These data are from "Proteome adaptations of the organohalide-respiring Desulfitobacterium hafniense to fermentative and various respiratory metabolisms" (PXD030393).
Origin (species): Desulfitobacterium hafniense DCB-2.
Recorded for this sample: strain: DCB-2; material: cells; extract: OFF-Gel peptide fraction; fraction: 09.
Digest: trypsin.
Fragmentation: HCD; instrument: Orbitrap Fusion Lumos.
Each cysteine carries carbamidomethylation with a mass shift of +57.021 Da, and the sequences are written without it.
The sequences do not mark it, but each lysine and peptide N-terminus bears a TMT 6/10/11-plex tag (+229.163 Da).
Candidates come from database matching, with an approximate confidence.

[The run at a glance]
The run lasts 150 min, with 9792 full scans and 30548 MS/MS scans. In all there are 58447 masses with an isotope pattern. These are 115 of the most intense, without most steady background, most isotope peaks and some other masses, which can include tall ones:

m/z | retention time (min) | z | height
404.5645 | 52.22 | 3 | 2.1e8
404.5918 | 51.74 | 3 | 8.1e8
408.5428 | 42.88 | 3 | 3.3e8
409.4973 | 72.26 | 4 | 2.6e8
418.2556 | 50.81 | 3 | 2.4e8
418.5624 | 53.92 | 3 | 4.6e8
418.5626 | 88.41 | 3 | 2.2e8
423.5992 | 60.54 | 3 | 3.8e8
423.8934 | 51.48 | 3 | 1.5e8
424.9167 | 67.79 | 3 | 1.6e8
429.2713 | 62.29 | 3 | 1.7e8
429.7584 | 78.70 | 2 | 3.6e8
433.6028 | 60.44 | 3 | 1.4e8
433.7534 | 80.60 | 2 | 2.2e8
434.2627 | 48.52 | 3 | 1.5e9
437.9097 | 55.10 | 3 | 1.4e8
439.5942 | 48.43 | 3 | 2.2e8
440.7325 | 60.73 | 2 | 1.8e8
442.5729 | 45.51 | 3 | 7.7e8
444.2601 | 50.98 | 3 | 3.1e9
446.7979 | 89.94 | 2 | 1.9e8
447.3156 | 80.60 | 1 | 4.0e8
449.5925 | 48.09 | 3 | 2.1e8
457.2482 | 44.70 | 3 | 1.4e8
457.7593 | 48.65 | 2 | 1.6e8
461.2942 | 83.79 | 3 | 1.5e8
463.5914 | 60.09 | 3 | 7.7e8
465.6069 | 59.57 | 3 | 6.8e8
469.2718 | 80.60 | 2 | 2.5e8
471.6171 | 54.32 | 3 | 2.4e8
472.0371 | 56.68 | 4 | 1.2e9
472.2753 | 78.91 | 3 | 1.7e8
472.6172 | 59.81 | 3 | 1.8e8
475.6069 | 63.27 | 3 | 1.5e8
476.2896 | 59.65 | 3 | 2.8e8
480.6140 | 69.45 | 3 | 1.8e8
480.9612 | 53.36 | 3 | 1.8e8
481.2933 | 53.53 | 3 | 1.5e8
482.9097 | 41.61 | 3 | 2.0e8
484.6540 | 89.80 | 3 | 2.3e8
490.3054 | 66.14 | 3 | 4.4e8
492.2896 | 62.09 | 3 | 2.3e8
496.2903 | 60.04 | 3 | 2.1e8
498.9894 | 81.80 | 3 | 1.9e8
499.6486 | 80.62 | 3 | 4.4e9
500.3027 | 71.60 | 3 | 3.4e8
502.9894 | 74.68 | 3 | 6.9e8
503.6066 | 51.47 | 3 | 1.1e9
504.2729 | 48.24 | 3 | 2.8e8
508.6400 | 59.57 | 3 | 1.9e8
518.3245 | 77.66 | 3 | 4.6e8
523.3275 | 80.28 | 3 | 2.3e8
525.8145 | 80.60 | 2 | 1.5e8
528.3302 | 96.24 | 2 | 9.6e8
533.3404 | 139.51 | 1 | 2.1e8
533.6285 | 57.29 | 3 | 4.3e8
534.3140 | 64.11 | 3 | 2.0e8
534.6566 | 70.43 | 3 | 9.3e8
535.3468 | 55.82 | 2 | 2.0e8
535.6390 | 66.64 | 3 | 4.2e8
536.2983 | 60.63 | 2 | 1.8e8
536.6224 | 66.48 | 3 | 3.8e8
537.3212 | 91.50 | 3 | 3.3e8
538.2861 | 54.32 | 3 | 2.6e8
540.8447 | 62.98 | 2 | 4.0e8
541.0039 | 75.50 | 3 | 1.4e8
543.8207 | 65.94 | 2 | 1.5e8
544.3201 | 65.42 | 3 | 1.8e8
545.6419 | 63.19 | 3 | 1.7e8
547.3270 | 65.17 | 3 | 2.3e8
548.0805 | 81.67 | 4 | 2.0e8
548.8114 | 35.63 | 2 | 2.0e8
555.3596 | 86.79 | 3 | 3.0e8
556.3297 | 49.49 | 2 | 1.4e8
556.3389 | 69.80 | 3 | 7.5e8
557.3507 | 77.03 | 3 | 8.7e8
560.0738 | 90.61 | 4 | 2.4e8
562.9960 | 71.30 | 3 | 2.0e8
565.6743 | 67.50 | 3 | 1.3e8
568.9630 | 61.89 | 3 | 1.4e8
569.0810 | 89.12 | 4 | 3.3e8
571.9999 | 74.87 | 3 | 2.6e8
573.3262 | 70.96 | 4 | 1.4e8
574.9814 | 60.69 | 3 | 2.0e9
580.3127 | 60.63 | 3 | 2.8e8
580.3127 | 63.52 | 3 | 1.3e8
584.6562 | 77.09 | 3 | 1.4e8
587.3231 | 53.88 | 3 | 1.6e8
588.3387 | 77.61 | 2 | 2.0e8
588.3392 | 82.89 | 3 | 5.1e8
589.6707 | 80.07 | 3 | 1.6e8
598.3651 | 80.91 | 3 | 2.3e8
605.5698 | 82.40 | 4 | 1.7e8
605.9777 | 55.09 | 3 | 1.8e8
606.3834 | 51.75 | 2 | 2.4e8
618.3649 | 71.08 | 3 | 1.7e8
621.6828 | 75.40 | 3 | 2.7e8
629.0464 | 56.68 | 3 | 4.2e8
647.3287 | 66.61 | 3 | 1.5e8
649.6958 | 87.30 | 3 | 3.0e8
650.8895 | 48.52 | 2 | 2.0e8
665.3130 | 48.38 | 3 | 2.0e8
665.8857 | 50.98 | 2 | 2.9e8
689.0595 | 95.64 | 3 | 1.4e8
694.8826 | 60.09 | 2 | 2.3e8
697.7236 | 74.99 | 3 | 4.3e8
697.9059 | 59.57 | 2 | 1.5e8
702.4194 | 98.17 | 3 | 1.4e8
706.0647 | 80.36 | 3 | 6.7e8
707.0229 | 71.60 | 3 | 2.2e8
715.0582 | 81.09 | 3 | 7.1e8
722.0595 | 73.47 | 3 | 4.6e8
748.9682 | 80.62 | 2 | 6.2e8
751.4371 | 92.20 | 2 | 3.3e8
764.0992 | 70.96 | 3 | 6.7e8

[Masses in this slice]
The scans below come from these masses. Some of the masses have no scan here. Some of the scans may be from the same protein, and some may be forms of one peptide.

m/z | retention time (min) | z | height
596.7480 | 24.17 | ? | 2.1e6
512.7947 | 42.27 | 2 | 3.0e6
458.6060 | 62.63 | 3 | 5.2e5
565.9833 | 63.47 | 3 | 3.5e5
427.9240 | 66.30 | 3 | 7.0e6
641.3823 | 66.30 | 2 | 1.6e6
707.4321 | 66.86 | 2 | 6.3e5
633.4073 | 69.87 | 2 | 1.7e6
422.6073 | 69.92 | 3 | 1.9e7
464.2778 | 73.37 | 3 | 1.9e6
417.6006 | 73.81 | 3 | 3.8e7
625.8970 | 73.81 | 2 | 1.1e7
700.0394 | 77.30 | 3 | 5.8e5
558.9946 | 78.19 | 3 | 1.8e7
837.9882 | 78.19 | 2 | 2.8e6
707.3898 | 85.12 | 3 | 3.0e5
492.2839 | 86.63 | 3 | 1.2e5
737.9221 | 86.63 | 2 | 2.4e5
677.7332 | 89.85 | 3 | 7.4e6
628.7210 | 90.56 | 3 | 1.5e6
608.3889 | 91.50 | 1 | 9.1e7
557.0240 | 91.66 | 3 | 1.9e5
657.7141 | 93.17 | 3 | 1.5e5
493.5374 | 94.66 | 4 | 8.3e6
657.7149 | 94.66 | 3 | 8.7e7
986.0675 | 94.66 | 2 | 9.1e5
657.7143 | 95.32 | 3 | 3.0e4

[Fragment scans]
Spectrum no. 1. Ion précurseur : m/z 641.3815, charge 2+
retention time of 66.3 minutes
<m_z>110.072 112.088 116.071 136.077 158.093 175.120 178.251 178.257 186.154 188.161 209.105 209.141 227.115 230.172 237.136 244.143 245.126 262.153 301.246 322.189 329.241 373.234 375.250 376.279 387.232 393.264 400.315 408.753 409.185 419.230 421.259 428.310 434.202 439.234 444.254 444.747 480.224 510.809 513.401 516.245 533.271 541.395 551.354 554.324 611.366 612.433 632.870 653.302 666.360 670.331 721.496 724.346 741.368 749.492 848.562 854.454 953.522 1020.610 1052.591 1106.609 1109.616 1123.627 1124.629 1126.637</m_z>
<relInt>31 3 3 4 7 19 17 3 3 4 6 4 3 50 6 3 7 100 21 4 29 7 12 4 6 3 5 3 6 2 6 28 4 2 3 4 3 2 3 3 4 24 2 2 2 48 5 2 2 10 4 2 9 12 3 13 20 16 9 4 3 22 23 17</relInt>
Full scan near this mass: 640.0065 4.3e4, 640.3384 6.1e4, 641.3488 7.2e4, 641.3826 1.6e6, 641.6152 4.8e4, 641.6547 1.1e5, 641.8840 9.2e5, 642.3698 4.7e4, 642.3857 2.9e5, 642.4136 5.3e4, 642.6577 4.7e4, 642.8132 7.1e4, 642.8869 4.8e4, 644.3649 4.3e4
Explained peaks: y1 = 175.120 | y2 = 262.153 | y4 = 434.202 | y5 = 533.271 | y6 = 670.331 | y7 = 741.368 | y8 = 854.454 | y9 = 953.522 | b1 = 329.241 | b2 = 428.310 | b3 = 541.395 | b4 = 612.433 | b5 = 749.492 | b5²⁺ = 375.250 | b6 = 848.562 | b8 = 1020.610 | b8²⁺ = 510.809 | b9²⁺ = 554.324 | y1-NH3 = 158.093 | y2-H2O = 244.143 | y2-NH3 = 245.126 | y5-NH3 = 516.245 | y6-NH3 = 653.302 | y7-NH3 = 724.346 | a1 = 301.246 | a2 = 400.315 | a3 = 513.401 | a5 = 721.496 | p-NH3²⁺ = 632.870 | int(AH) = 209.105 | int(HV-CO) = 209.141 | int(HV) = 237.136 | int(LAH) = 322.189 | int(HVGD) = 409.185 | int(VLAH) = 421.259 | imm(H) = 110.072 | imm(R-NH3) = 112.088 | whole tag = 230.172
Best hit: VVLAHVGDSR
Match probability: 99%

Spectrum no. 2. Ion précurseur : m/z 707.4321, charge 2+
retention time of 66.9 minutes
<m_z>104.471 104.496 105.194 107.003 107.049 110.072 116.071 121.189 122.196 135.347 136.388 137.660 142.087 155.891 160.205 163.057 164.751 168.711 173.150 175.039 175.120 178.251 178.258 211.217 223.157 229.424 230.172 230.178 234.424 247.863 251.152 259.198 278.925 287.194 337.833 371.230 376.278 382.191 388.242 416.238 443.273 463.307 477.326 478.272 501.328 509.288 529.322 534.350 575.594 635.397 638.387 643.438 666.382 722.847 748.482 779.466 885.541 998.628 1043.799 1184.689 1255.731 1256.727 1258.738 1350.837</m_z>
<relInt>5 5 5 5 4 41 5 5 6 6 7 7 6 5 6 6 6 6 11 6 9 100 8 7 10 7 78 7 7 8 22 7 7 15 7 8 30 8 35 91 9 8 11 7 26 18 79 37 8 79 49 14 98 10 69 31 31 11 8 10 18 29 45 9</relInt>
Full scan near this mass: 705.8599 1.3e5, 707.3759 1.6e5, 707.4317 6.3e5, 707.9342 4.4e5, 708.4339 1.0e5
Explained peaks: y1 = 376.278 | y2 = 477.326 | y3 = 534.350 | y4 = 635.397 | y5 = 748.482 | y6 = 885.541 | y6²⁺ = 443.273 | y7 = 998.628 | b1 = 287.194 | b2 = 416.238 | b3 = 529.322 | b4 = 666.382 | b5 = 779.466 | a1 = 259.198 | a2 = 388.242 | a3 = 501.328 | a4 = 638.387 | int(LH-CO) = 223.157 | int(LH) = 251.152 | imm(H) = 110.072 | whole tag = 230.172
Best hit: GQ(deam)LHLTGTK
Match probability: 99%

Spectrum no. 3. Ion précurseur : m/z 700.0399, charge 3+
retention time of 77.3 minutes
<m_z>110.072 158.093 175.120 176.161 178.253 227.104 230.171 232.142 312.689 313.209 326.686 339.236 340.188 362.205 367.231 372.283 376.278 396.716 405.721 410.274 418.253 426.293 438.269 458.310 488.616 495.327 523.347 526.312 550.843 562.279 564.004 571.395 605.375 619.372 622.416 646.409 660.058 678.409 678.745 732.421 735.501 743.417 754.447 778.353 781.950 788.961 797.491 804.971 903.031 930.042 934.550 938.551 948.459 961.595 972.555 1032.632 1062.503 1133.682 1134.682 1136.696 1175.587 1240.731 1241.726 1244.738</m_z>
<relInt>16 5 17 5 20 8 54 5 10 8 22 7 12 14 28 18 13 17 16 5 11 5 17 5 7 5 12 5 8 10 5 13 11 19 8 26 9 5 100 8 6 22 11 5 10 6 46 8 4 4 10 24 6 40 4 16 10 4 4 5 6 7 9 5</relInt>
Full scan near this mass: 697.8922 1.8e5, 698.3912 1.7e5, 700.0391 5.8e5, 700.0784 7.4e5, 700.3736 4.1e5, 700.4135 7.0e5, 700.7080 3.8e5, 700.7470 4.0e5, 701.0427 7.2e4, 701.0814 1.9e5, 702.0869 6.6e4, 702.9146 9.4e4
Explained peaks: y1 = 175.120 | y5 = 562.279 | y7 = 778.353 | y9 = 948.459 | y10 = 1062.503 | y11 = 1175.587 | b2 = 418.253 | b4²⁺ = 326.686 | b5²⁺ = 362.205 | b6²⁺ = 405.721 | y1-NH3 = 158.093 | b6-H2O²⁺ = 396.716 | imm(H) = 110.072 | whole tag = 230.171
Best hit: TSPHASIINGITDACGVR
Match probability: 99%

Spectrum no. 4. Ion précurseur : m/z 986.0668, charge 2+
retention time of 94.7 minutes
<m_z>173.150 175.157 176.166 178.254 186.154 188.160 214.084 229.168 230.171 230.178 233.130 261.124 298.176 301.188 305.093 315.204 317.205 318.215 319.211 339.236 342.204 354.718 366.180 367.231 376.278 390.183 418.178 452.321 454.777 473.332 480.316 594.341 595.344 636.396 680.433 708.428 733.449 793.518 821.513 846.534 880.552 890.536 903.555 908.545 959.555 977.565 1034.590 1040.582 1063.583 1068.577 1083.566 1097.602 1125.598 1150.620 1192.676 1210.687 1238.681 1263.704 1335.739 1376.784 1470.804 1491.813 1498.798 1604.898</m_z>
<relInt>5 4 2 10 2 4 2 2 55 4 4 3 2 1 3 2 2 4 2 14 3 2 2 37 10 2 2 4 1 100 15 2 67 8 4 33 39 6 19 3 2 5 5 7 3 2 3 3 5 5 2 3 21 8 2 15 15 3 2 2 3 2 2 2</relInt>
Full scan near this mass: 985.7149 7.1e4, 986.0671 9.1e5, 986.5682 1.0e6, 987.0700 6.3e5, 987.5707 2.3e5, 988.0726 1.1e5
Explained peaks: y1 = 376.278 | y2 = 473.332 | y3 = 636.396 | y4 = 733.449 | y5 = 846.534 | y6 = 903.555 | y7 = 1063.583 | y8 = 1150.620 | y9 = 1263.704 | y10 = 1376.784 | y11 = 1491.813 | y12 = 1604.898 | b1 = 367.231 | b2 = 480.316 | b3 = 595.344 | b4 = 708.428 | b5 = 821.513 | b6 = 908.545 | b6²⁺ = 454.777 | b7 = 1068.577 | b8 = 1125.598 | b9 = 1238.681 | b10 = 1335.739 | b11 = 1498.798 | b6-H2O = 890.536 | a1 = 339.236 | a2 = 452.321 | a4 = 680.433 | a5 = 793.518 | a6 = 880.552 | a7 = 1040.582 | a8 = 1097.602 | a9 = 1210.687 | a11 = 1470.804 | int(PY-CO) = 233.130 | int(PY) = 261.124 | int(SCG) = 305.093 | int(IDL) = 342.204 | int(ISCG) = 418.178 | whole tag = 230.171
Best hit: HIDLISCGLPYPK
Match probability: 99%

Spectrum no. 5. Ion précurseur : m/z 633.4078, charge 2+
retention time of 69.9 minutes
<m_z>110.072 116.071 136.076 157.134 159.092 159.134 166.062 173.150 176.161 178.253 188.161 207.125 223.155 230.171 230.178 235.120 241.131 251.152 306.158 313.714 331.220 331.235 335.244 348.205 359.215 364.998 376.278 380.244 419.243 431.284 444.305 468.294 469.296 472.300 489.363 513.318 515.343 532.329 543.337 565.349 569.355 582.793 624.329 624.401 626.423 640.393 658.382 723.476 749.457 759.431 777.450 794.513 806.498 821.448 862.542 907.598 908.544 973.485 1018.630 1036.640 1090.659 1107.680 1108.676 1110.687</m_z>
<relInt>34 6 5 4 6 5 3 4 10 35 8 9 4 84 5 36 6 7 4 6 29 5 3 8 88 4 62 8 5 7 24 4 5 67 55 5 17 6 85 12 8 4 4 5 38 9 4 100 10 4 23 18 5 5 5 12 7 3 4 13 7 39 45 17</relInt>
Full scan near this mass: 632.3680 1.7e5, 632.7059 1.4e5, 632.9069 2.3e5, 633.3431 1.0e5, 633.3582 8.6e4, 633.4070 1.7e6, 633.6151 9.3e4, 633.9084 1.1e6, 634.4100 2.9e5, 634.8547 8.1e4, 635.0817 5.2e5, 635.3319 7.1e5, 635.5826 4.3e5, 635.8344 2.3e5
Explained peaks: y1 = 376.278 | y2 = 489.363 | y3 = 626.423 | y4 = 723.476 | y5 = 794.513 | y6 = 907.598 | b1 = 359.215 | b2 = 472.300 | b3 = 543.337 | b4 = 640.393 | b5 = 777.450 | a1 = 331.220 | a2 = 444.305 | a3 = 515.343 | a5 = 749.457 | p-H2O²⁺ = 624.401 | int(PH-CO) = 207.125 | int(HL-CO) = 223.155 | int(PH) = 235.120 | int(HL) = 251.152 | int(APH) = 306.158 | int(PHL) = 348.205 | int(LAPH) = 419.243 | imm(H) = 110.072 | whole tag = 230.171
Best hit: ELAPHLK
Match probability: 99%

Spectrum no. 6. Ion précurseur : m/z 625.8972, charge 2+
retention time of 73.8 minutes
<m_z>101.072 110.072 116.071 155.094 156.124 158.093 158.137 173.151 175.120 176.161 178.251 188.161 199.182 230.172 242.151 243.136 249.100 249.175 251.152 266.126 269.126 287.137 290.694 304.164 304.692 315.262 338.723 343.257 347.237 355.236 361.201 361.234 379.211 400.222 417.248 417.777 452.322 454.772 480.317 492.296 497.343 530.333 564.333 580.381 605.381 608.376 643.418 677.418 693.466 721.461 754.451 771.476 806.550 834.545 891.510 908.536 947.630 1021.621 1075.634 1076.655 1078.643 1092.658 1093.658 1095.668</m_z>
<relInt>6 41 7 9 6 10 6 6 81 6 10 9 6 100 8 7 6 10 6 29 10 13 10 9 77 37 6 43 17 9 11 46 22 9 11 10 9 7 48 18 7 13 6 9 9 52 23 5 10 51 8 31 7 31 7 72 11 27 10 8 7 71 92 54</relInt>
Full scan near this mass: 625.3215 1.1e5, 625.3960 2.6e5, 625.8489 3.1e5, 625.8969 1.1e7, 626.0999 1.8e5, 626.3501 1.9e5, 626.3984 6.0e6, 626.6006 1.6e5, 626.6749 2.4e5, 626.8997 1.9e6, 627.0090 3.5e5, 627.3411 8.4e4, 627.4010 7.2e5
Explained peaks: y1 = 175.120 | y2 = 304.164 | y3 = 417.248 | y4 = 530.333 | y5 = 643.418 | y6 = 771.476 | y7 = 908.536 | y7²⁺ = 454.772 | b1 = 343.257 | b2 = 480.317 | b3 = 608.376 | b4 = 721.461 | b4²⁺ = 361.234 | b5 = 834.545 | b5²⁺ = 417.777 | b6 = 947.630 | y1-NH3 = 158.093 | y2-NH3 = 287.137 | y3-NH3 = 400.222 | y6-NH3 = 754.451 | y7-NH3 = 891.510 | a1 = 315.262 | a2 = 452.322 | a3 = 580.381 | a4 = 693.466 | a5 = 806.550 | int(QL) = 242.151 | int(IE) = 243.136 | int(HQ) = 266.126 | int(QLI) = 355.236 | int(HQL) = 379.211 | int(HQLI) = 492.296 | imm(Q) = 101.072 | imm(H) = 110.072 | whole tag = 230.172
Best hit: LHQLIIER
Match probability: 99%

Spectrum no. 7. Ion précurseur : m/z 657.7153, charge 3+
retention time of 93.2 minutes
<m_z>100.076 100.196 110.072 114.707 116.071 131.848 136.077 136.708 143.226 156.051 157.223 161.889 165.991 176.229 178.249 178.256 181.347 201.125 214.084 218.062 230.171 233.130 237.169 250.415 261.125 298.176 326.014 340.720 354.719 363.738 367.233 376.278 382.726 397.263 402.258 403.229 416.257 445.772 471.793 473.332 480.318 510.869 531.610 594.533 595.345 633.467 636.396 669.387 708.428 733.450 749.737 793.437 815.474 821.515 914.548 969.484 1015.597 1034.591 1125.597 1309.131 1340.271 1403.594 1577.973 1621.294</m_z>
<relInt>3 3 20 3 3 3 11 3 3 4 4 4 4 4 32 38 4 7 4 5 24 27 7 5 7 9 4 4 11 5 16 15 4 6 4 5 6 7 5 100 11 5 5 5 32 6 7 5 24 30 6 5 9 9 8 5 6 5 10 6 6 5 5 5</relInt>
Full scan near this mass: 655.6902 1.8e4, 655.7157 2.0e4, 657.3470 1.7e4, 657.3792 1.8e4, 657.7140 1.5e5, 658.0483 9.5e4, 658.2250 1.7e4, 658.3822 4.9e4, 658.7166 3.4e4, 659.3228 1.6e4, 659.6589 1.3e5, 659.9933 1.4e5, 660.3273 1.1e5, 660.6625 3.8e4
Same neutral mass as scan 4, in a different charge state. Shared peaks include scan 4's b3, b4, b5, b8, y1, y2, y3 and y4.
Explained peaks: y1 = 376.278 | y2 = 473.332 | y2²⁺ = 237.169 | y3 = 636.396 | y4 = 733.450 | b1 = 367.233 | b2 = 480.318 | b3 = 595.345 | b3²⁺ = 298.176 | b4 = 708.428 | b4²⁺ = 354.719 | b5 = 821.515 | b8 = 1125.597 | b5-H2O²⁺ = 402.258 | b6-H2O²⁺ = 445.772 | int(IS) = 201.125 | int(CG) = 218.062 | int(PY-CO) = 233.130 | int(PY) = 261.125 | imm(H) = 110.072 | imm(Y) = 136.077 | whole tag = 230.171
Best hit: HIDLISCGLPYPK
Match probability: 99%

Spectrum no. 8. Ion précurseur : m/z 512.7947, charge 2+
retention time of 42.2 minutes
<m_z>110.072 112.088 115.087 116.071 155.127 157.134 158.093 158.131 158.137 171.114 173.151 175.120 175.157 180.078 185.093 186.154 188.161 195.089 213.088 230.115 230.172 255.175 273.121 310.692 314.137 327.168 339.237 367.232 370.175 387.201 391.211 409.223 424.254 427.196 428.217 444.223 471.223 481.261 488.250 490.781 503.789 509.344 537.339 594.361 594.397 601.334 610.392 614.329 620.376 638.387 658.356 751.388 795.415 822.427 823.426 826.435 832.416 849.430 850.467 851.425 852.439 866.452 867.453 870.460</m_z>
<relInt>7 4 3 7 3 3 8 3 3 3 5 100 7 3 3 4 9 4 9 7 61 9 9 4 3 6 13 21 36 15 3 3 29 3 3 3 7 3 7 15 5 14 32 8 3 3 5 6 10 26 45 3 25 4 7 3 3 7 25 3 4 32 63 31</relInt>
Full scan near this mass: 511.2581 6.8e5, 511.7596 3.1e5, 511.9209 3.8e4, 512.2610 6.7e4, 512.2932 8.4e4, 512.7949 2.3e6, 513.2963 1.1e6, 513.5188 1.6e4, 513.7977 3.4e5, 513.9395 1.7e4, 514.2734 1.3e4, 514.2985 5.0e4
Explained peaks: y1 = 175.120 | y3 = 387.201 | y4 = 488.250 | y5 = 601.334 | y6 = 658.356 | b1 = 367.232 | b2 = 424.254 | b3 = 537.339 | b4 = 638.387 | b6 = 850.467 | y1-NH3 = 158.093 | y2-NH3 = 273.121 | y3-NH3 = 370.175 | y4-NH3 = 471.223 | b4-H2O = 620.376 | b4-H2O²⁺ = 310.692 | a1 = 339.237 | a3 = 509.344 | a4 = 610.392 | p-H2O²⁺ = 503.789 | int(GI) = 171.114 | int(PD-CO) = 185.093 | int(PD) = 213.088 | int(TPD) = 314.137 | imm(H) = 110.072 | imm(R-NH3) = 112.088 | whole tag = 230.172
Best hit: HGITPDR
Match probability: 99%

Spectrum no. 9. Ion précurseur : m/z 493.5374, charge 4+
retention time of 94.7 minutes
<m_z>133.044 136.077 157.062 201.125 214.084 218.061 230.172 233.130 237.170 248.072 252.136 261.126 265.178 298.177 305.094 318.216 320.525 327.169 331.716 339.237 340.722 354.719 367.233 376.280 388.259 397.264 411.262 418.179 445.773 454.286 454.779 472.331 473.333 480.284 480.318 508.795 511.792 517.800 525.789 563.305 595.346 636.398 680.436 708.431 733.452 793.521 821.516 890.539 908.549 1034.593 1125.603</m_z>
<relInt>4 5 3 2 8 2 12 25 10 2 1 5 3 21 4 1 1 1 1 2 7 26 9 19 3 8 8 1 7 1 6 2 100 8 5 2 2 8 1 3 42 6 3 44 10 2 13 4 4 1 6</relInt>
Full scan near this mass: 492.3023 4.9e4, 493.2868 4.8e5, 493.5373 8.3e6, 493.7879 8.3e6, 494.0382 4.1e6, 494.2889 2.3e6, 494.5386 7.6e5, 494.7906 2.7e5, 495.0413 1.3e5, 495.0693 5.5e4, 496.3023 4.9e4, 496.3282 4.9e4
Same neutral mass as scan 4, at another charge and at about the same time. The peaks in common include that scan's b5, b6, b6²⁺, b8, y1, y2, y3 and y4.
Explained peaks: y1 = 376.280 | y2 = 473.333 | y2²⁺ = 237.170 | y3 = 636.398 | y4 = 733.452 | b1 = 367.233 | b2 = 480.318 | b3 = 595.346 | b3²⁺ = 298.177 | b4 = 708.431 | b4²⁺ = 354.719 | b5 = 821.516 | b5²⁺ = 411.262 | b6 = 908.549 | b6²⁺ = 454.779 | b8 = 1125.603 | b8²⁺ = 563.305 | b6-H2O = 890.539 | b6-H2O²⁺ = 445.773 | b7-H2O²⁺ = 525.789 | a1 = 339.237 | a4 = 680.436 | a5 = 793.521 | int(IS) = 201.125 | int(CG) = 218.061 | int(PY-CO) = 233.130 | int(SC) = 248.072 | int(PY) = 261.126 | int(SCG) = 305.094 | int(ISCG) = 418.179 | imm(C(cam)) = 133.044 | imm(Y) = 136.077 | whole tag = 230.172
Best hit: HIDLISCGLPYPK
Match probability: 99%

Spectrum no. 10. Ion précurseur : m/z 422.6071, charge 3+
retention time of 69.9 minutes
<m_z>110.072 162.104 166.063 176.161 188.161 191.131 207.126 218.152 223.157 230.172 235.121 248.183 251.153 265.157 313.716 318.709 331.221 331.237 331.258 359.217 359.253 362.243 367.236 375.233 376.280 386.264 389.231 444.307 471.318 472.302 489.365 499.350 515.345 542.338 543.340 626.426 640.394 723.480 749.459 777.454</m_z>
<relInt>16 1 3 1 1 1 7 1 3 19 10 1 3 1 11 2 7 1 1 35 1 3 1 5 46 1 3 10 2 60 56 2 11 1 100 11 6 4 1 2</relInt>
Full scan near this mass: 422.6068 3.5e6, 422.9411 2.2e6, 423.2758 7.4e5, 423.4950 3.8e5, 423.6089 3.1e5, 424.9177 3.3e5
Same neutral mass as scan 5, at another charge and at about the same time. Shared peaks include that scan's b2, b3, b4, b5, y1, y2, y3 and y4.
Explained peaks: y1 = 376.280 | y2 = 489.365 | y3 = 626.426 | y3²⁺ = 313.716 | y4 = 723.480 | y4²⁺ = 362.243 | b1 = 359.217 | b2 = 472.302 | b3 = 543.340 | b4 = 640.394 | b5 = 777.454 | b5²⁺ = 389.231 | y1-NH3 = 359.253 | a1 = 331.221 | a2 = 444.307 | a3 = 515.345 | a5 = 749.459 | int(PH-CO) = 207.126 | int(HL-CO) = 223.157 | int(PH) = 235.121 | int(HL) = 251.153 | imm(H) = 110.072 | whole tag = 230.172
Best hit: ELAPHLK
Match probability: 99%

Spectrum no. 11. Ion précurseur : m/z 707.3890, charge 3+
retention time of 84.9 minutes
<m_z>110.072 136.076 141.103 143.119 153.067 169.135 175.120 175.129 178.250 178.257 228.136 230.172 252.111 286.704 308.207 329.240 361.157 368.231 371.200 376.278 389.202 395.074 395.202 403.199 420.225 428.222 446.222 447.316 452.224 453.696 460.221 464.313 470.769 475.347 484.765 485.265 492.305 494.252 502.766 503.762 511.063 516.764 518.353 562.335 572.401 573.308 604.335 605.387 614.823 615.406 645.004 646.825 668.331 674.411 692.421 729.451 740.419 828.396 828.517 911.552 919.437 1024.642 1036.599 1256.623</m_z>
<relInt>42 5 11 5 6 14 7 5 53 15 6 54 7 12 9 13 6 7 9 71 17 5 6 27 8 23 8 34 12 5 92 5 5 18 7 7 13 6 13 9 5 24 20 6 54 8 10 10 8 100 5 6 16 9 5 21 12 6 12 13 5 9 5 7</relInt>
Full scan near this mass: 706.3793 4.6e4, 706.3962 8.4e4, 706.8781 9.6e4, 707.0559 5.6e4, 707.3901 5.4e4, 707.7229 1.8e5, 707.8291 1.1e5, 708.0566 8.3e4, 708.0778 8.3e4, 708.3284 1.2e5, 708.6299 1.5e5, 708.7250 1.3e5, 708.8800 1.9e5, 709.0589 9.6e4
Explained peaks: y1 = 376.278 | y2 = 447.316 | y3 = 518.353 | y4 = 615.406 | y4²⁺ = 308.207 | y5 = 729.451 | y6 = 828.517 | b3 = 668.331 | b4²⁺ = 403.199 | b5 = 919.437 | b5²⁺ = 460.221 | b6²⁺ = 516.764 | b7²⁺ = 573.308 | b8²⁺ = 646.825 | y7-CH4SO = 911.552 | y8-CH4SO = 1024.642 | int(NI) = 228.136 | int(HN) = 252.111 | int(M(ox)VN) = 361.157 | imm(H) = 110.072 | whole tag = 230.172
Best hit: M(diox)FQHNIIM(ox)VNPAAK
Match probability: 90%

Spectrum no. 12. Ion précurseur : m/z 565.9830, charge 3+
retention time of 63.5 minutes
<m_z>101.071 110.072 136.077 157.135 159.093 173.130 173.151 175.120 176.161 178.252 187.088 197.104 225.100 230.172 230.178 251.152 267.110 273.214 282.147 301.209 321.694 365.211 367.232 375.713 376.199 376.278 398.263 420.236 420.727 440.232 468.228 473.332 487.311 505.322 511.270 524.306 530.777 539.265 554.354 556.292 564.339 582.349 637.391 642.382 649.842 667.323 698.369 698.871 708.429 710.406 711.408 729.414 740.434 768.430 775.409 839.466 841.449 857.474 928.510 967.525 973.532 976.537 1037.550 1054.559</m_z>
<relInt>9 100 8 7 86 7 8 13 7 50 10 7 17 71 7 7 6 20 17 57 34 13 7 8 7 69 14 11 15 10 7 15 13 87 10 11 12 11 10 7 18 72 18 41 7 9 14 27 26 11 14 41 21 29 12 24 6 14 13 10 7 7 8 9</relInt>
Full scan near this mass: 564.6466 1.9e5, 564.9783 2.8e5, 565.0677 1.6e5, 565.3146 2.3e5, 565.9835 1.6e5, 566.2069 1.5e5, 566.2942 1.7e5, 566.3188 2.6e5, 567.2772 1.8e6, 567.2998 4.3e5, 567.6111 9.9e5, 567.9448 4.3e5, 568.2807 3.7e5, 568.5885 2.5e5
Explained peaks: y1 = 376.278 | y2 = 505.322 | y3 = 642.382 | y3²⁺ = 321.694 | y4 = 729.414 | y4²⁺ = 365.211 | y5 = 857.474 | y6 = 928.510 | y9²⁺ = 649.842 | y10²⁺ = 698.369 | b1 = 301.209 | b2 = 398.263 | b4 = 582.349 | b5 = 768.430 | b6 = 839.466 | b7 = 967.525 | b8 = 1054.559 | y2-H2O = 487.311 | y4-H2O = 711.408 | y5-H2O²⁺ = 420.236 | y5-NH3²⁺ = 420.727 | b4-H2O = 564.339 | a1 = 273.214 | a4 = 554.354 | a5 = 740.434 | int(SH-CO) = 197.104 | int(SH) = 225.100 | int(HE) = 267.110 | int(PPS) = 282.147 | int(PPSW) = 468.228 | int(PPSWA) = 539.265 | int(PPSWAQ) = 667.323 | imm(Q) = 101.071 | imm(H) = 110.072 | imm(W) = 159.093 | whole tag = 230.172
Best hit: APPSWAQSHEK
Match probability: 99%

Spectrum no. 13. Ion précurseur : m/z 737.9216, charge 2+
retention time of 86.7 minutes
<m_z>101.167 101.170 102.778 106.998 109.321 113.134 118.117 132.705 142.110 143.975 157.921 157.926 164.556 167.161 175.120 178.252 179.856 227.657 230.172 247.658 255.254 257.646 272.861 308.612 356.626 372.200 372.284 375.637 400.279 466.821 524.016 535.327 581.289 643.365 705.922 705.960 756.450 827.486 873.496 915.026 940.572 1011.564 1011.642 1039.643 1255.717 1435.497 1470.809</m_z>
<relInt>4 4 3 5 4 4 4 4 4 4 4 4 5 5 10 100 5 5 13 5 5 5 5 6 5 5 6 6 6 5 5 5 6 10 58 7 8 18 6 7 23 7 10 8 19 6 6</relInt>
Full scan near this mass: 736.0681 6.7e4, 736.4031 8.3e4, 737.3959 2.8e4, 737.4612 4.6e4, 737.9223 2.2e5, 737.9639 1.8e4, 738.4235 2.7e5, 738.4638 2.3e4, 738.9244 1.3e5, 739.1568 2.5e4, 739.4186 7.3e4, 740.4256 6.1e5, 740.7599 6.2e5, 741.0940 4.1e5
Explained peaks: y1 = 175.120 | b2 = 400.279 | b5 = 643.365 | b6 = 756.450 | b7 = 827.486 | b8 = 940.572 | b9 = 1039.643 | y3-CH4SO = 372.200 | y10-CH4SO = 1011.564 | a2 = 372.284 | a9 = 1011.642 | p-CH4SO²⁺ = 705.922 | whole tag = 230.172
Best hit: GLEGGIALVM(ox)NR
Match probability: 99%

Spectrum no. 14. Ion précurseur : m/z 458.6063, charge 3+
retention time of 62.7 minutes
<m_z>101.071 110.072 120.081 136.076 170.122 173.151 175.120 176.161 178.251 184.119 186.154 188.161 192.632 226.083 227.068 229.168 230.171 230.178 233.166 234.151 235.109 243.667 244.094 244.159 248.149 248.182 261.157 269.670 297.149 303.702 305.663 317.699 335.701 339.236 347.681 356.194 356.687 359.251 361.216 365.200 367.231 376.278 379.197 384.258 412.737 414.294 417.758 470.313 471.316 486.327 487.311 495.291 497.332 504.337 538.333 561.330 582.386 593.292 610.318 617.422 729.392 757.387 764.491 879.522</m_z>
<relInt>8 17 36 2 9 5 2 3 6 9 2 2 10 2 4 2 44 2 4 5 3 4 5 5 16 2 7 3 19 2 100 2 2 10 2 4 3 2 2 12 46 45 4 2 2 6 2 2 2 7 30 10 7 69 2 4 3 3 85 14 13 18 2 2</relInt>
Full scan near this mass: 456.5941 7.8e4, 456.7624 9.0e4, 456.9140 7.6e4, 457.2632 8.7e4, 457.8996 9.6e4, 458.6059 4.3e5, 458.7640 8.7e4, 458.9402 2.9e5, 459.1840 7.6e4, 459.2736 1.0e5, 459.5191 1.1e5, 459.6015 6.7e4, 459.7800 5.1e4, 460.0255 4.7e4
Explained peaks: y1 = 376.278 | y2 = 504.337 | y3 = 617.422 | y4 = 764.491 | y5 = 879.522 | b1 = 367.231 | b1²⁺ = 184.119 | b2 = 495.291 | b2²⁺ = 248.149 | b3 = 610.318 | b3²⁺ = 305.663 | b4 = 757.387 | b4²⁺ = 379.197 | y1-NH3 = 359.251 | y2-H2O = 486.327 | y2-NH3 = 487.311 | y2-NH3²⁺ = 244.159 | b3-NH3 = 593.292 | b3-NH3²⁺ = 297.149 | a1 = 339.236 | a4 = 729.392 | int(QD) = 244.094 | imm(Q) = 101.071 | imm(H) = 110.072 | imm(F) = 120.081 | whole tag = 230.171
Best hit: HQDFIQK
Match probability: 99%

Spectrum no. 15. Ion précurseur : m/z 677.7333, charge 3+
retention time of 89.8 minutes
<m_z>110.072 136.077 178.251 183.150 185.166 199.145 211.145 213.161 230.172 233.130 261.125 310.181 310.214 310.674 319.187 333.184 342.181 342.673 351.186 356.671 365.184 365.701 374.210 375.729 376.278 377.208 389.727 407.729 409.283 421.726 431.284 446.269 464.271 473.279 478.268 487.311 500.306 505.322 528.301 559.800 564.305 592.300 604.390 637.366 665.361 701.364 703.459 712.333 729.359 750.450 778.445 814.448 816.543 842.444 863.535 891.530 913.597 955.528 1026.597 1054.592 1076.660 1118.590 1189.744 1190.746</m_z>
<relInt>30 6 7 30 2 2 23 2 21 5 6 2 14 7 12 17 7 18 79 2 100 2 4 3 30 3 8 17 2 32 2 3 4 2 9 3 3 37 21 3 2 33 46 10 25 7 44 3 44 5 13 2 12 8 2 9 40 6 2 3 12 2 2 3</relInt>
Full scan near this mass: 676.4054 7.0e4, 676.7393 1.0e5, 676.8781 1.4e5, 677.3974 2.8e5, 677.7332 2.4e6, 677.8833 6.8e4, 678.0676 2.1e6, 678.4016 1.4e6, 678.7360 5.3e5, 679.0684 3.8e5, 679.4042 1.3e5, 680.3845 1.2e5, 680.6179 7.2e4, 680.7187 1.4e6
Explained peaks: y1 = 376.278 | y2 = 505.322 | y3 = 604.390 | y4 = 703.459 | y5 = 816.543 | y6 = 913.597 | y7 = 1076.660 | y8 = 1189.744 | b1 = 377.208 | b3 = 592.300 | b4 = 729.359 | b4²⁺ = 365.184 | b5 = 842.444 | b5²⁺ = 421.726 | b6 = 955.528 | b6²⁺ = 478.268 | b7 = 1118.590 | b7²⁺ = 559.800 | y2-H2O = 487.311 | b3-CH4SO = 528.301 | b4-CH4SO = 665.361 | b4-NH3 = 712.333 | b4-NH3²⁺ = 356.671 | b5-CH4SO = 778.445 | b6-CH4SO = 891.530 | b7-CH4SO = 1054.592 | a3 = 564.305 | a4 = 701.364 | a5 = 814.448 | int(PI-CO) = 183.150 | int(IV-CO) = 185.166 | int(VV) = 199.145 | int(PI) = 211.145 | int(IV) = 213.161 | int(YP-CO) = 233.130 | int(YP) = 261.125 | int(PIV) = 310.214 | int(IYP) = 374.210 | int(PIVV) = 409.283 | int(YPIV) = 473.279 | imm(H) = 110.072 | imm(Y) = 136.077 | whole tag = 230.172 | y8 M+1 = 1190.746
Best hit: M(ox)TNHLIYPIVVEK
Match probability: 99%

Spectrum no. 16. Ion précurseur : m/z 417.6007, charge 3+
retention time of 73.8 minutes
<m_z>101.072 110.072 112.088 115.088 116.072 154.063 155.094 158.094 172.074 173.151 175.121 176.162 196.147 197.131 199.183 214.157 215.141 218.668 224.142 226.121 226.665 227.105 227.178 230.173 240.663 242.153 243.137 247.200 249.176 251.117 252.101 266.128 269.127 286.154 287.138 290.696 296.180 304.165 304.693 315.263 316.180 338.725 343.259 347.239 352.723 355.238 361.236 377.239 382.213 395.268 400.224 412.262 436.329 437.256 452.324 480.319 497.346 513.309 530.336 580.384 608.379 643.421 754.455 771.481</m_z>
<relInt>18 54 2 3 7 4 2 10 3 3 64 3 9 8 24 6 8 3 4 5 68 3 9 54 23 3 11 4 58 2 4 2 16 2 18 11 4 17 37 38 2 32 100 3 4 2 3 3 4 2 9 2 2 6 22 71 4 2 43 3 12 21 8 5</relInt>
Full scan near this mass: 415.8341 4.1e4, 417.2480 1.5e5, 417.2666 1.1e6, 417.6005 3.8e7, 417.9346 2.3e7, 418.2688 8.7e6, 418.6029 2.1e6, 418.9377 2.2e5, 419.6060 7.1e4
Same neutral mass as scan 6, in a different charge state and at about the same time. Recurring here: that scan's b2, b3, b4²⁺, y1, y2, y4, y5 and y6.
Explained peaks: y1 = 175.121 | y2 = 304.165 | y4 = 530.336 | y5 = 643.421 | y6 = 771.481 | b1 = 343.259 | b2 = 480.319 | b2²⁺ = 240.663 | b3 = 608.379 | b3²⁺ = 304.693 | b4²⁺ = 361.236 | y1-NH3 = 158.094 | y2-H2O = 286.154 | y2-NH3 = 287.138 | y3-NH3 = 400.224 | y4-NH3 = 513.309 | y6-NH3 = 754.455 | y6-H2O²⁺ = 377.239 | b3-NH3²⁺ = 296.180 | b4-NH3²⁺ = 352.723 | a1 = 315.263 | a2 = 452.324 | a3 = 580.384 | int(LI-CO) = 199.183 | int(QL-CO) = 214.157 | int(IE-CO) = 215.141 | int(LI) = 227.178 | int(QL) = 242.153 | int(IE) = 243.137 | int(HQ) = 266.128 | int(QLI) = 355.238 | imm(Q) = 101.072 | imm(H) = 110.072 | imm(R-NH3) = 112.088 | whole tag = 230.173
Best hit: LHQLIIER
Match probability: 99%

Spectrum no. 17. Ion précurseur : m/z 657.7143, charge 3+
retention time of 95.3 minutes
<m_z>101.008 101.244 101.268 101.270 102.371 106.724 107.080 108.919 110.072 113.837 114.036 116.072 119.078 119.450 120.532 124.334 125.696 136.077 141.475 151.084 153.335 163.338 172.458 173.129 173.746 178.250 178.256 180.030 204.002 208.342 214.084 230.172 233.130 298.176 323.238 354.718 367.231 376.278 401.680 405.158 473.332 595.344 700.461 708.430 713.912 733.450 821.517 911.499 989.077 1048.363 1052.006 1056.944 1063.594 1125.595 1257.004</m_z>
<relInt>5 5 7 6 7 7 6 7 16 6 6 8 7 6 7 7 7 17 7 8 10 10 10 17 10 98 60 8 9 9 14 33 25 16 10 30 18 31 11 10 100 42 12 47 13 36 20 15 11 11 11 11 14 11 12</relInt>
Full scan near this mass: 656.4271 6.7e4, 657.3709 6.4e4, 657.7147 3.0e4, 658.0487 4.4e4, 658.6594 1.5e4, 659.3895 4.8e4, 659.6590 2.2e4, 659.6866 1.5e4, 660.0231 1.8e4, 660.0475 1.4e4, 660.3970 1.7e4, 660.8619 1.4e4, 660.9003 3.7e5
The same neutral mass as scan 9, at another charge. Shared peaks include scan 9's b3²⁺, b4, b4²⁺, b5, b8, y1, y2 and y4.
Explained peaks: y1 = 376.278 | y2 = 473.332 | y4 = 733.450 | y7 = 1063.594 | b1 = 367.231 | b3 = 595.344 | b3²⁺ = 298.176 | b4 = 708.430 | b4²⁺ = 354.718 | b5 = 821.517 | b8 = 1125.595 | imm(H) = 110.072 | imm(Y) = 136.077 | whole tag = 230.172
Best hit: HIDLISCGLPYPK
Match probability: 99%

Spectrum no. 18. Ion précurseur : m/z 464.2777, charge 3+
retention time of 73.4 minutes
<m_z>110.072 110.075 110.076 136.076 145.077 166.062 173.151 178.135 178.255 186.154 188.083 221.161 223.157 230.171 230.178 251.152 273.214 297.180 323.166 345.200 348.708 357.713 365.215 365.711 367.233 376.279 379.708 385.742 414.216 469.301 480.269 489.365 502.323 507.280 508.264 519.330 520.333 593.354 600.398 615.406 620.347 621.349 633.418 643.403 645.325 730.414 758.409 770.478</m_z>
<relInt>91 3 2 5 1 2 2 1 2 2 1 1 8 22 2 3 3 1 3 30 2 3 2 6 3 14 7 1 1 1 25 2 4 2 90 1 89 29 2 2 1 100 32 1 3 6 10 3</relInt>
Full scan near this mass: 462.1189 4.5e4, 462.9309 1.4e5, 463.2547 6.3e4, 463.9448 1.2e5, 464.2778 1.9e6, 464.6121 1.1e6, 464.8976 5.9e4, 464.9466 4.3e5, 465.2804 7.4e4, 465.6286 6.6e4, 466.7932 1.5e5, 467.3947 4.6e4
Explained peaks: y1 = 376.279 | y3 = 520.333 | y4 = 633.418 | y5 = 770.478 | y5²⁺ = 385.742 | b1 = 345.200 | b2 = 508.264 | b3 = 621.349 | b4 = 758.409 | b4²⁺ = 379.708 | y2-H2O²⁺ = 223.157 | y3-H2O = 502.323 | y4-H2O = 615.406 | a2 = 480.269 | a3 = 593.354 | a4 = 730.414 | int(IH) = 251.152 | int(YIH) = 414.216 | imm(H) = 110.072 | imm(Y) = 136.076 | whole tag = 230.171
Best hit: DYIHIGSK
Match probability: 99%

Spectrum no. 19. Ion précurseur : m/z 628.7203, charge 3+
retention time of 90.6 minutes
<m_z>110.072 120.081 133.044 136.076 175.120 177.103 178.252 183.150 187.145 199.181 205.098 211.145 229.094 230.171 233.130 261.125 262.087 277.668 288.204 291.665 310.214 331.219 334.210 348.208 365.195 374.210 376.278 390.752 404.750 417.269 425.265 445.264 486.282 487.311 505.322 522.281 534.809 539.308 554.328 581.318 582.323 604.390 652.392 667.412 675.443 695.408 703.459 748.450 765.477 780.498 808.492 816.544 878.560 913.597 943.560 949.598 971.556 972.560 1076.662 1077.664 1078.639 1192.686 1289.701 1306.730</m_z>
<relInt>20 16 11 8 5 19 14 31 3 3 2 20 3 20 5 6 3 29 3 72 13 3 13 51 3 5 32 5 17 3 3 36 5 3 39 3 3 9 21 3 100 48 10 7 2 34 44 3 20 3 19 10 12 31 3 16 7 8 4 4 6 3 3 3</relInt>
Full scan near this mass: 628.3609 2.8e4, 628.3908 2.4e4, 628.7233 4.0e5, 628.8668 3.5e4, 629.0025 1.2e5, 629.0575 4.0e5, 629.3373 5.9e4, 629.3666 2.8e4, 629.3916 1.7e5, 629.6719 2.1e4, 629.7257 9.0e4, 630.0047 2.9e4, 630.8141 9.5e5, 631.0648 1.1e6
Compared with scan 15, the neutral mass is about 147.04 Da lighter. Shared peaks include scan 15's y1, y2, y3, y4, y5, y6 and y7. Shifted by that mass, divided by the ion's charge: scan 15's b3 to 445.264 (b2 here), b4 to 582.323 (b3 here), b4²⁺ to 291.665 (b3²⁺ here), b5 to 695.408 (b4 here), b5²⁺ to 348.208 (b4²⁺ here).
Explained peaks: y1 = 376.278 | y2 = 505.322 | y3 = 604.390 | y4 = 703.459 | y5 = 816.544 | y6 = 913.597 | y7 = 1076.662 | b1 = 331.219 | b2 = 445.264 | b3 = 582.323 | b3²⁺ = 291.665 | b4 = 695.408 | b4²⁺ = 348.208 | b5 = 808.492 | b5²⁺ = 404.750 | b6 = 971.556 | b6²⁺ = 486.282 | b7²⁺ = 534.809 | y2-H2O = 487.311 | a2 = 417.269 | a3 = 554.328 | a4 = 667.412 | a5 = 780.498 | a6 = 943.560 | int(PI-CO) = 183.150 | int(PI) = 211.145 | int(YP-CO) = 233.130 | int(YP) = 261.125 | int(PIV) = 310.214 | int(NHL) = 365.195 | int(IYP) = 374.210 | imm(H) = 110.072 | imm(Y) = 136.076 | whole tag = 230.171 | b6 M+1 = 972.560 | y7 M+1 = 1077.664
Best hit: TNHLIYPIVVEK
Match probability: 99%

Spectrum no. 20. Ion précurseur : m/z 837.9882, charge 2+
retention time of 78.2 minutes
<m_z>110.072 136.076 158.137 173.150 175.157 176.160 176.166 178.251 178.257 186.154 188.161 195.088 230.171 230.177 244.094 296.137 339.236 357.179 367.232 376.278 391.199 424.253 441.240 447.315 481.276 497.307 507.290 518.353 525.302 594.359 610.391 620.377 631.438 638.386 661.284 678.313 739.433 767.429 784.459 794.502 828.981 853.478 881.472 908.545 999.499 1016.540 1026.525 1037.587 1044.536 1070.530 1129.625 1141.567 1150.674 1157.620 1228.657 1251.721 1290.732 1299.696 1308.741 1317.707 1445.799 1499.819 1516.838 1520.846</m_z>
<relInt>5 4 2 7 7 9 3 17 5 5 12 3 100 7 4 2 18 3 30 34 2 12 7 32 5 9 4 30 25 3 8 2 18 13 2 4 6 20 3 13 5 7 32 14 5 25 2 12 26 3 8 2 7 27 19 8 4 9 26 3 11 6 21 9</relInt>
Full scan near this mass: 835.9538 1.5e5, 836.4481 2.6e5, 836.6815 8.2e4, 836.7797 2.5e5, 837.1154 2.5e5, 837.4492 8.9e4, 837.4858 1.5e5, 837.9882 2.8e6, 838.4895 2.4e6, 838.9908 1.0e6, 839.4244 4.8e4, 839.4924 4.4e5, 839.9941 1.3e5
Explained peaks: y1 = 376.278 | y2 = 447.315 | y3 = 518.353 | y4 = 631.438 | y5 = 794.502 | y6 = 908.545 | y7 = 1037.587 | y8 = 1150.674 | y9 = 1251.721 | y10 = 1308.741 | b1 = 367.232 | b2 = 424.253 | b3 = 525.302 | b4 = 638.386 | b5 = 767.429 | b6 = 881.472 | b6²⁺ = 441.240 | b7 = 1044.536 | b8 = 1157.620 | b9 = 1228.657 | b10 = 1299.696 | y10-H2O = 1290.732 | b3-H2O = 507.290 | b4-H2O = 620.377 | b7-H2O = 1026.525 | a1 = 339.236 | a3 = 497.307 | a4 = 610.391 | a5 = 739.433 | a6 = 853.478 | a7 = 1016.540 | a8 = 1129.625 | p-H2O²⁺ = 828.981 | int(EN) = 244.094 | int(LEN) = 357.179 | int(NYL) = 391.199 | imm(H) = 110.072 | imm(Y) = 136.076 | whole tag = 230.171
Best hit: HGTLENYLAAK
Match probability: 99%

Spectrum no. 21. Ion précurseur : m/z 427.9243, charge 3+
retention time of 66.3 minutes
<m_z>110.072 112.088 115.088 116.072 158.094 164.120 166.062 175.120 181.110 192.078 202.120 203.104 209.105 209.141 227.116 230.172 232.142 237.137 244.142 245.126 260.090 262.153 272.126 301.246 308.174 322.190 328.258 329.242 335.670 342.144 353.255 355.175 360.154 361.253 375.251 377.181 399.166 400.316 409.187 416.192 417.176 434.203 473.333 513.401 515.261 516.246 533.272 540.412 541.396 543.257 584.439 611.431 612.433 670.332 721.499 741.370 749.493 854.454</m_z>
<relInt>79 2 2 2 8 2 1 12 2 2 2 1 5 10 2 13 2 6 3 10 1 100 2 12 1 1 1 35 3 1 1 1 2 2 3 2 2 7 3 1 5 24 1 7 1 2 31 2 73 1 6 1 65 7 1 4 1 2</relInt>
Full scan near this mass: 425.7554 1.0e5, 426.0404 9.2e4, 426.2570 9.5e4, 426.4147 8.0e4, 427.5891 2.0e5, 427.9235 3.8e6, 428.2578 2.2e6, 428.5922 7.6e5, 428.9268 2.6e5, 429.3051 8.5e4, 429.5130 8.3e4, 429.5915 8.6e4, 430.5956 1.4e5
The same neutral mass as scan 1, at another charge and at about the same time. The peaks in common include scan 1's b5²⁺, y1, y2, y4, y5, y6, y7 and y8.
Explained peaks: y1 = 175.120 | y2 = 262.153 | y3 = 377.181 | y4 = 434.203 | y5 = 533.272 | y6 = 670.332 | y6²⁺ = 335.670 | y7 = 741.370 | y8 = 854.454 | b1 = 329.242 | b3 = 541.396 | b4 = 612.433 | b5 = 749.493 | b5²⁺ = 375.251 | y1-NH3 = 158.094 | y2-H2O = 244.142 | y2-NH3 = 245.126 | y3-NH3 = 360.154 | y4-H2O = 416.192 | y4-NH3 = 417.176 | y5-H2O = 515.261 | y5-NH3 = 516.246 | a1 = 301.246 | a2 = 400.316 | a3 = 513.401 | a4 = 584.439 | a5 = 721.499 | int(AH-CO) = 181.110 | int(AH) = 209.105 | int(HV-CO) = 209.141 | int(HV) = 237.137 | int(GDS) = 260.090 | int(VGD) = 272.126 | int(AHV) = 308.174 | int(LAH) = 322.190 | int(HVGD) = 409.187 | imm(H) = 110.072 | imm(R-NH3) = 112.088 | whole tag = 230.172
Best hit: VVLAHVGDSR
Match probability: 99%

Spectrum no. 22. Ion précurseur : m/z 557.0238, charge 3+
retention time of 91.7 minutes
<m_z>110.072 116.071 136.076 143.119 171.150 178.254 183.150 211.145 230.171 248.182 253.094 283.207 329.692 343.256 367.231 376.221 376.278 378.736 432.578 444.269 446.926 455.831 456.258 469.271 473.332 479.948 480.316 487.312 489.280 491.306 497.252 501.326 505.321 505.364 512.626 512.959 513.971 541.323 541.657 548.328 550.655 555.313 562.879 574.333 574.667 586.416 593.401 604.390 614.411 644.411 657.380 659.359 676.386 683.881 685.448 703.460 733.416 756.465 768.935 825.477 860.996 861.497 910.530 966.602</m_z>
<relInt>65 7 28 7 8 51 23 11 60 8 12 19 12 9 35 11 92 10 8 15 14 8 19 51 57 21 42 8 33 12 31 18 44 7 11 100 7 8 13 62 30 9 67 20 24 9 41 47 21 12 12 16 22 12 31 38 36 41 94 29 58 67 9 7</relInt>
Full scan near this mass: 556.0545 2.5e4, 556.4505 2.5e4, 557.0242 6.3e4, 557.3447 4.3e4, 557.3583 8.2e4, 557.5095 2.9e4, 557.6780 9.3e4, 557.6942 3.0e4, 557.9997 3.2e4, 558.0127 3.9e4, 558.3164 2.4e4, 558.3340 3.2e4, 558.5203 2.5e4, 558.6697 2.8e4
Relative to scan 19, this peptide measures about 215.09 Da lighter. Shared peaks include scan 19's y1, y2, y3 and y4. Shifted by that mass, divided by the ion's charge: scan 19's b3 to 367.231 (b1 here), b4 to 480.316 (b2 here), b5 to 593.401 (b3 here), b6 to 756.465 (b4 here), b6²⁺ to 378.736 (b4²⁺ here).
Explained peaks: y1 = 376.278 | y2 = 505.321 | y3 = 604.390 | y4 = 703.460 | b1 = 367.231 | b2 = 480.316 | b3 = 593.401 | b4 = 756.465 | b4²⁺ = 378.736 | b6 = 966.602 | y2-H2O = 487.312 | y4-H2O = 685.448 | imm(H) = 110.072 | imm(Y) = 136.076 | whole tag = 230.171
Best hit: HLIYPIVVEK
Match probability: 99%

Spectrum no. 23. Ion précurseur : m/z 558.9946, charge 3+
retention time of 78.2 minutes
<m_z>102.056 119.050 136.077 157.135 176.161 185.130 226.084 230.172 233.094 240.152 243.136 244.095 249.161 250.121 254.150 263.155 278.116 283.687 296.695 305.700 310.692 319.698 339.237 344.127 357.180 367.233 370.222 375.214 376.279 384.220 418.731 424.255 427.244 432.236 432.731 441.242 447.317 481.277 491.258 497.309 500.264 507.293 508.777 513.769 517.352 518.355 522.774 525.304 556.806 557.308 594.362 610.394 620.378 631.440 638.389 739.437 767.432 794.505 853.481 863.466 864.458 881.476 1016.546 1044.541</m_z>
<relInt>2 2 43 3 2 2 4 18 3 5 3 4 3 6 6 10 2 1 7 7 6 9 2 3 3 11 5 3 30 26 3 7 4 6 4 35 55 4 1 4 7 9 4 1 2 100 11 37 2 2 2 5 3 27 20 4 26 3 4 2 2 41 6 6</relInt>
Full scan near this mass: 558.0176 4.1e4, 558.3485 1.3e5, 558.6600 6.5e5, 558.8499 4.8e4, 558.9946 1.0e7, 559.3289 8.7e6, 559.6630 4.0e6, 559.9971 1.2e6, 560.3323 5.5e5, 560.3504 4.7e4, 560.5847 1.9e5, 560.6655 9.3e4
The same neutral mass as scan 20, in a different charge state and at about the same time. Recurring here: that scan's b6, b6²⁺, b7, y1, y2, y3, y4 and y5.
Explained peaks: y1 = 376.279 | y2 = 447.317 | y3 = 518.355 | y4 = 631.440 | y5 = 794.505 | b1 = 367.233 | b2 = 424.255 | b3 = 525.304 | b3²⁺ = 263.155 | b4 = 638.389 | b4²⁺ = 319.698 | b5 = 767.432 | b5²⁺ = 384.220 | b6 = 881.476 | b6²⁺ = 441.242 | b7 = 1044.541 | b7²⁺ = 522.774 | b3-H2O = 507.293 | b3-H2O²⁺ = 254.150 | b4-H2O = 620.378 | b4-H2O²⁺ = 310.692 | b5-H2O²⁺ = 375.214 | b6-H2O = 863.466 | b6-H2O²⁺ = 432.236 | b6-NH3²⁺ = 432.731 | b7-H2O²⁺ = 513.769 | a1 = 339.237 | a3 = 497.309 | a4 = 610.394 | a5 = 739.437 | a6 = 853.481 | a7 = 1016.546 | int(LA-CO) = 157.135 | int(LA) = 185.130 | int(EN-H2O) = 226.084 | int(LE) = 243.136 | int(EN) = 244.095 | int(NY-CO) = 250.121 | int(NY) = 278.116 | int(LEN) = 357.180 | imm(E) = 102.056 | imm(Y) = 136.077 | whole tag = 230.172
Best hit: HGTLENYLAAK
Match probability: 99%

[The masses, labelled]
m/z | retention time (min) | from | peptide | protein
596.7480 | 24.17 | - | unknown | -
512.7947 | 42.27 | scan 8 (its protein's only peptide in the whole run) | HGITPDR | Dihydropteroate synthase DHPS (B8FSB1) (rests on one peptide)
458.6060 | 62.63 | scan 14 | HQDFIQK | FAD linked oxidase domain protein (B8FVI6)
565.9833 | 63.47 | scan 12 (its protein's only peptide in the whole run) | APPSWAQSHEK | Ig domain protein group 2 domain protein (B8FVW3) (rests on one peptide)
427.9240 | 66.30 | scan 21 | VVLAHVGDSR | Protein serine/threonine phosphatase (B8FS75)
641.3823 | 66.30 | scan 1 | VVLAHVGDSR | Protein serine/threonine phosphatase (B8FS75)
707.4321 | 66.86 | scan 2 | GQ(deam)LHLTGTK | Aldehyde oxidase and xanthine dehydrogenase molybdopterin binding (B8G1B6)
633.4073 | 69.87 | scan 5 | ELAPHLK | murD
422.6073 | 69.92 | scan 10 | ELAPHLK | murD
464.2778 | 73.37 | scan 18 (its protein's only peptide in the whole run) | DYIHIGSK | ABC transporter substrate-binding protein (B8FXT1) (rests on one peptide)
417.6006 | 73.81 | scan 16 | LHQLIIER | Protein serine/threonine phosphatase (B8FS75)
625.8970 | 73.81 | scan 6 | LHQLIIER | Protein serine/threonine phosphatase (B8FS75)
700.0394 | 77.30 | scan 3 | TSPHASIINGITDACGVR | Aldehyde oxidase and xanthine dehydrogenase molybdopterin binding (B8G1B6)
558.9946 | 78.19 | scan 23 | HGTLENYLAAK | murD
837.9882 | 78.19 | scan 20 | HGTLENYLAAK | murD
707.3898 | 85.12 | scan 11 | M(diox)FQHNIIM(ox)VNPAAK | Electron transfer flavoprotein small subunit (B8FX81)
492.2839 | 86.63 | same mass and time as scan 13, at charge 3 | GLEGGIALVM(ox)NR | FAD linked oxidase domain protein (B8FVI6)
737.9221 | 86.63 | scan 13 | GLEGGIALVM(ox)NR | FAD linked oxidase domain protein (B8FVI6)
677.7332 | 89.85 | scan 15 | M(ox)TNHLIYPIVVEK | Uncharacterized protein (B8FRQ3)
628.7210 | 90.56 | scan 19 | TNHLIYPIVVEK | Uncharacterized protein (B8FRQ3)
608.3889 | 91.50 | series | likely an ethoxylated polymer, one of a series 44.026 Da apart in neutral mass | -
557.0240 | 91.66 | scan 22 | HLIYPIVVEK | Uncharacterized protein (B8FRQ3)
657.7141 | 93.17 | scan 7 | HIDLISCGLPYPK | Aldehyde oxidase and xanthine dehydrogenase molybdopterin binding (B8G1B6)
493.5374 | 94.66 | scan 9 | HIDLISCGLPYPK | Aldehyde oxidase and xanthine dehydrogenase molybdopterin binding (B8G1B6)
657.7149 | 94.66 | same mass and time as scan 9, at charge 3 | HIDLISCGLPYPK | Aldehyde oxidase and xanthine dehydrogenase molybdopterin binding (B8G1B6)
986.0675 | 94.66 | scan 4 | HIDLISCGLPYPK | Aldehyde oxidase and xanthine dehydrogenase molybdopterin binding (B8G1B6)
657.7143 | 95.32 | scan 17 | HIDLISCGLPYPK | Aldehyde oxidase and xanthine dehydrogenase molybdopterin binding (B8G1B6)

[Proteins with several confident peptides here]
- Scans 1, 6, 16 and 21: 2 peptides of Protein serine/threonine phosphatase (Dhaf_3847, B8FS75). These scans cover residues 109-118 and 218-225 of its 239 residues.
- Scans 2, 3, 4, 7, 9 and 17: 3 peptides of Aldehyde oxidase and xanthine dehydrogenase molybdopterin binding (Dhaf_3146, B8G1B6). These scans cover residues 29-37, 831-843 and 874-891 of its 910 residues.
- Scans 5, 10, 20 and 23: 2 peptides of UDP-N-acetylmuramoylalanine--D-glutamate ligase (murD, B8FT58). These scans cover residues 192-202 and 226-232 of its 454 residues.
- Scans 13 and 14: 2 peptides of FAD linked oxidase domain protein (Dhaf_4383, B8FVI6). These scans cover residues 71-82 and 104-110 of its 430 residues.
- Scans 15, 19 and 22: 3 peptides of Uncharacterized protein (Dhaf_3797, B8FRQ3). These scans cover residues 1-13 of its 140 residues.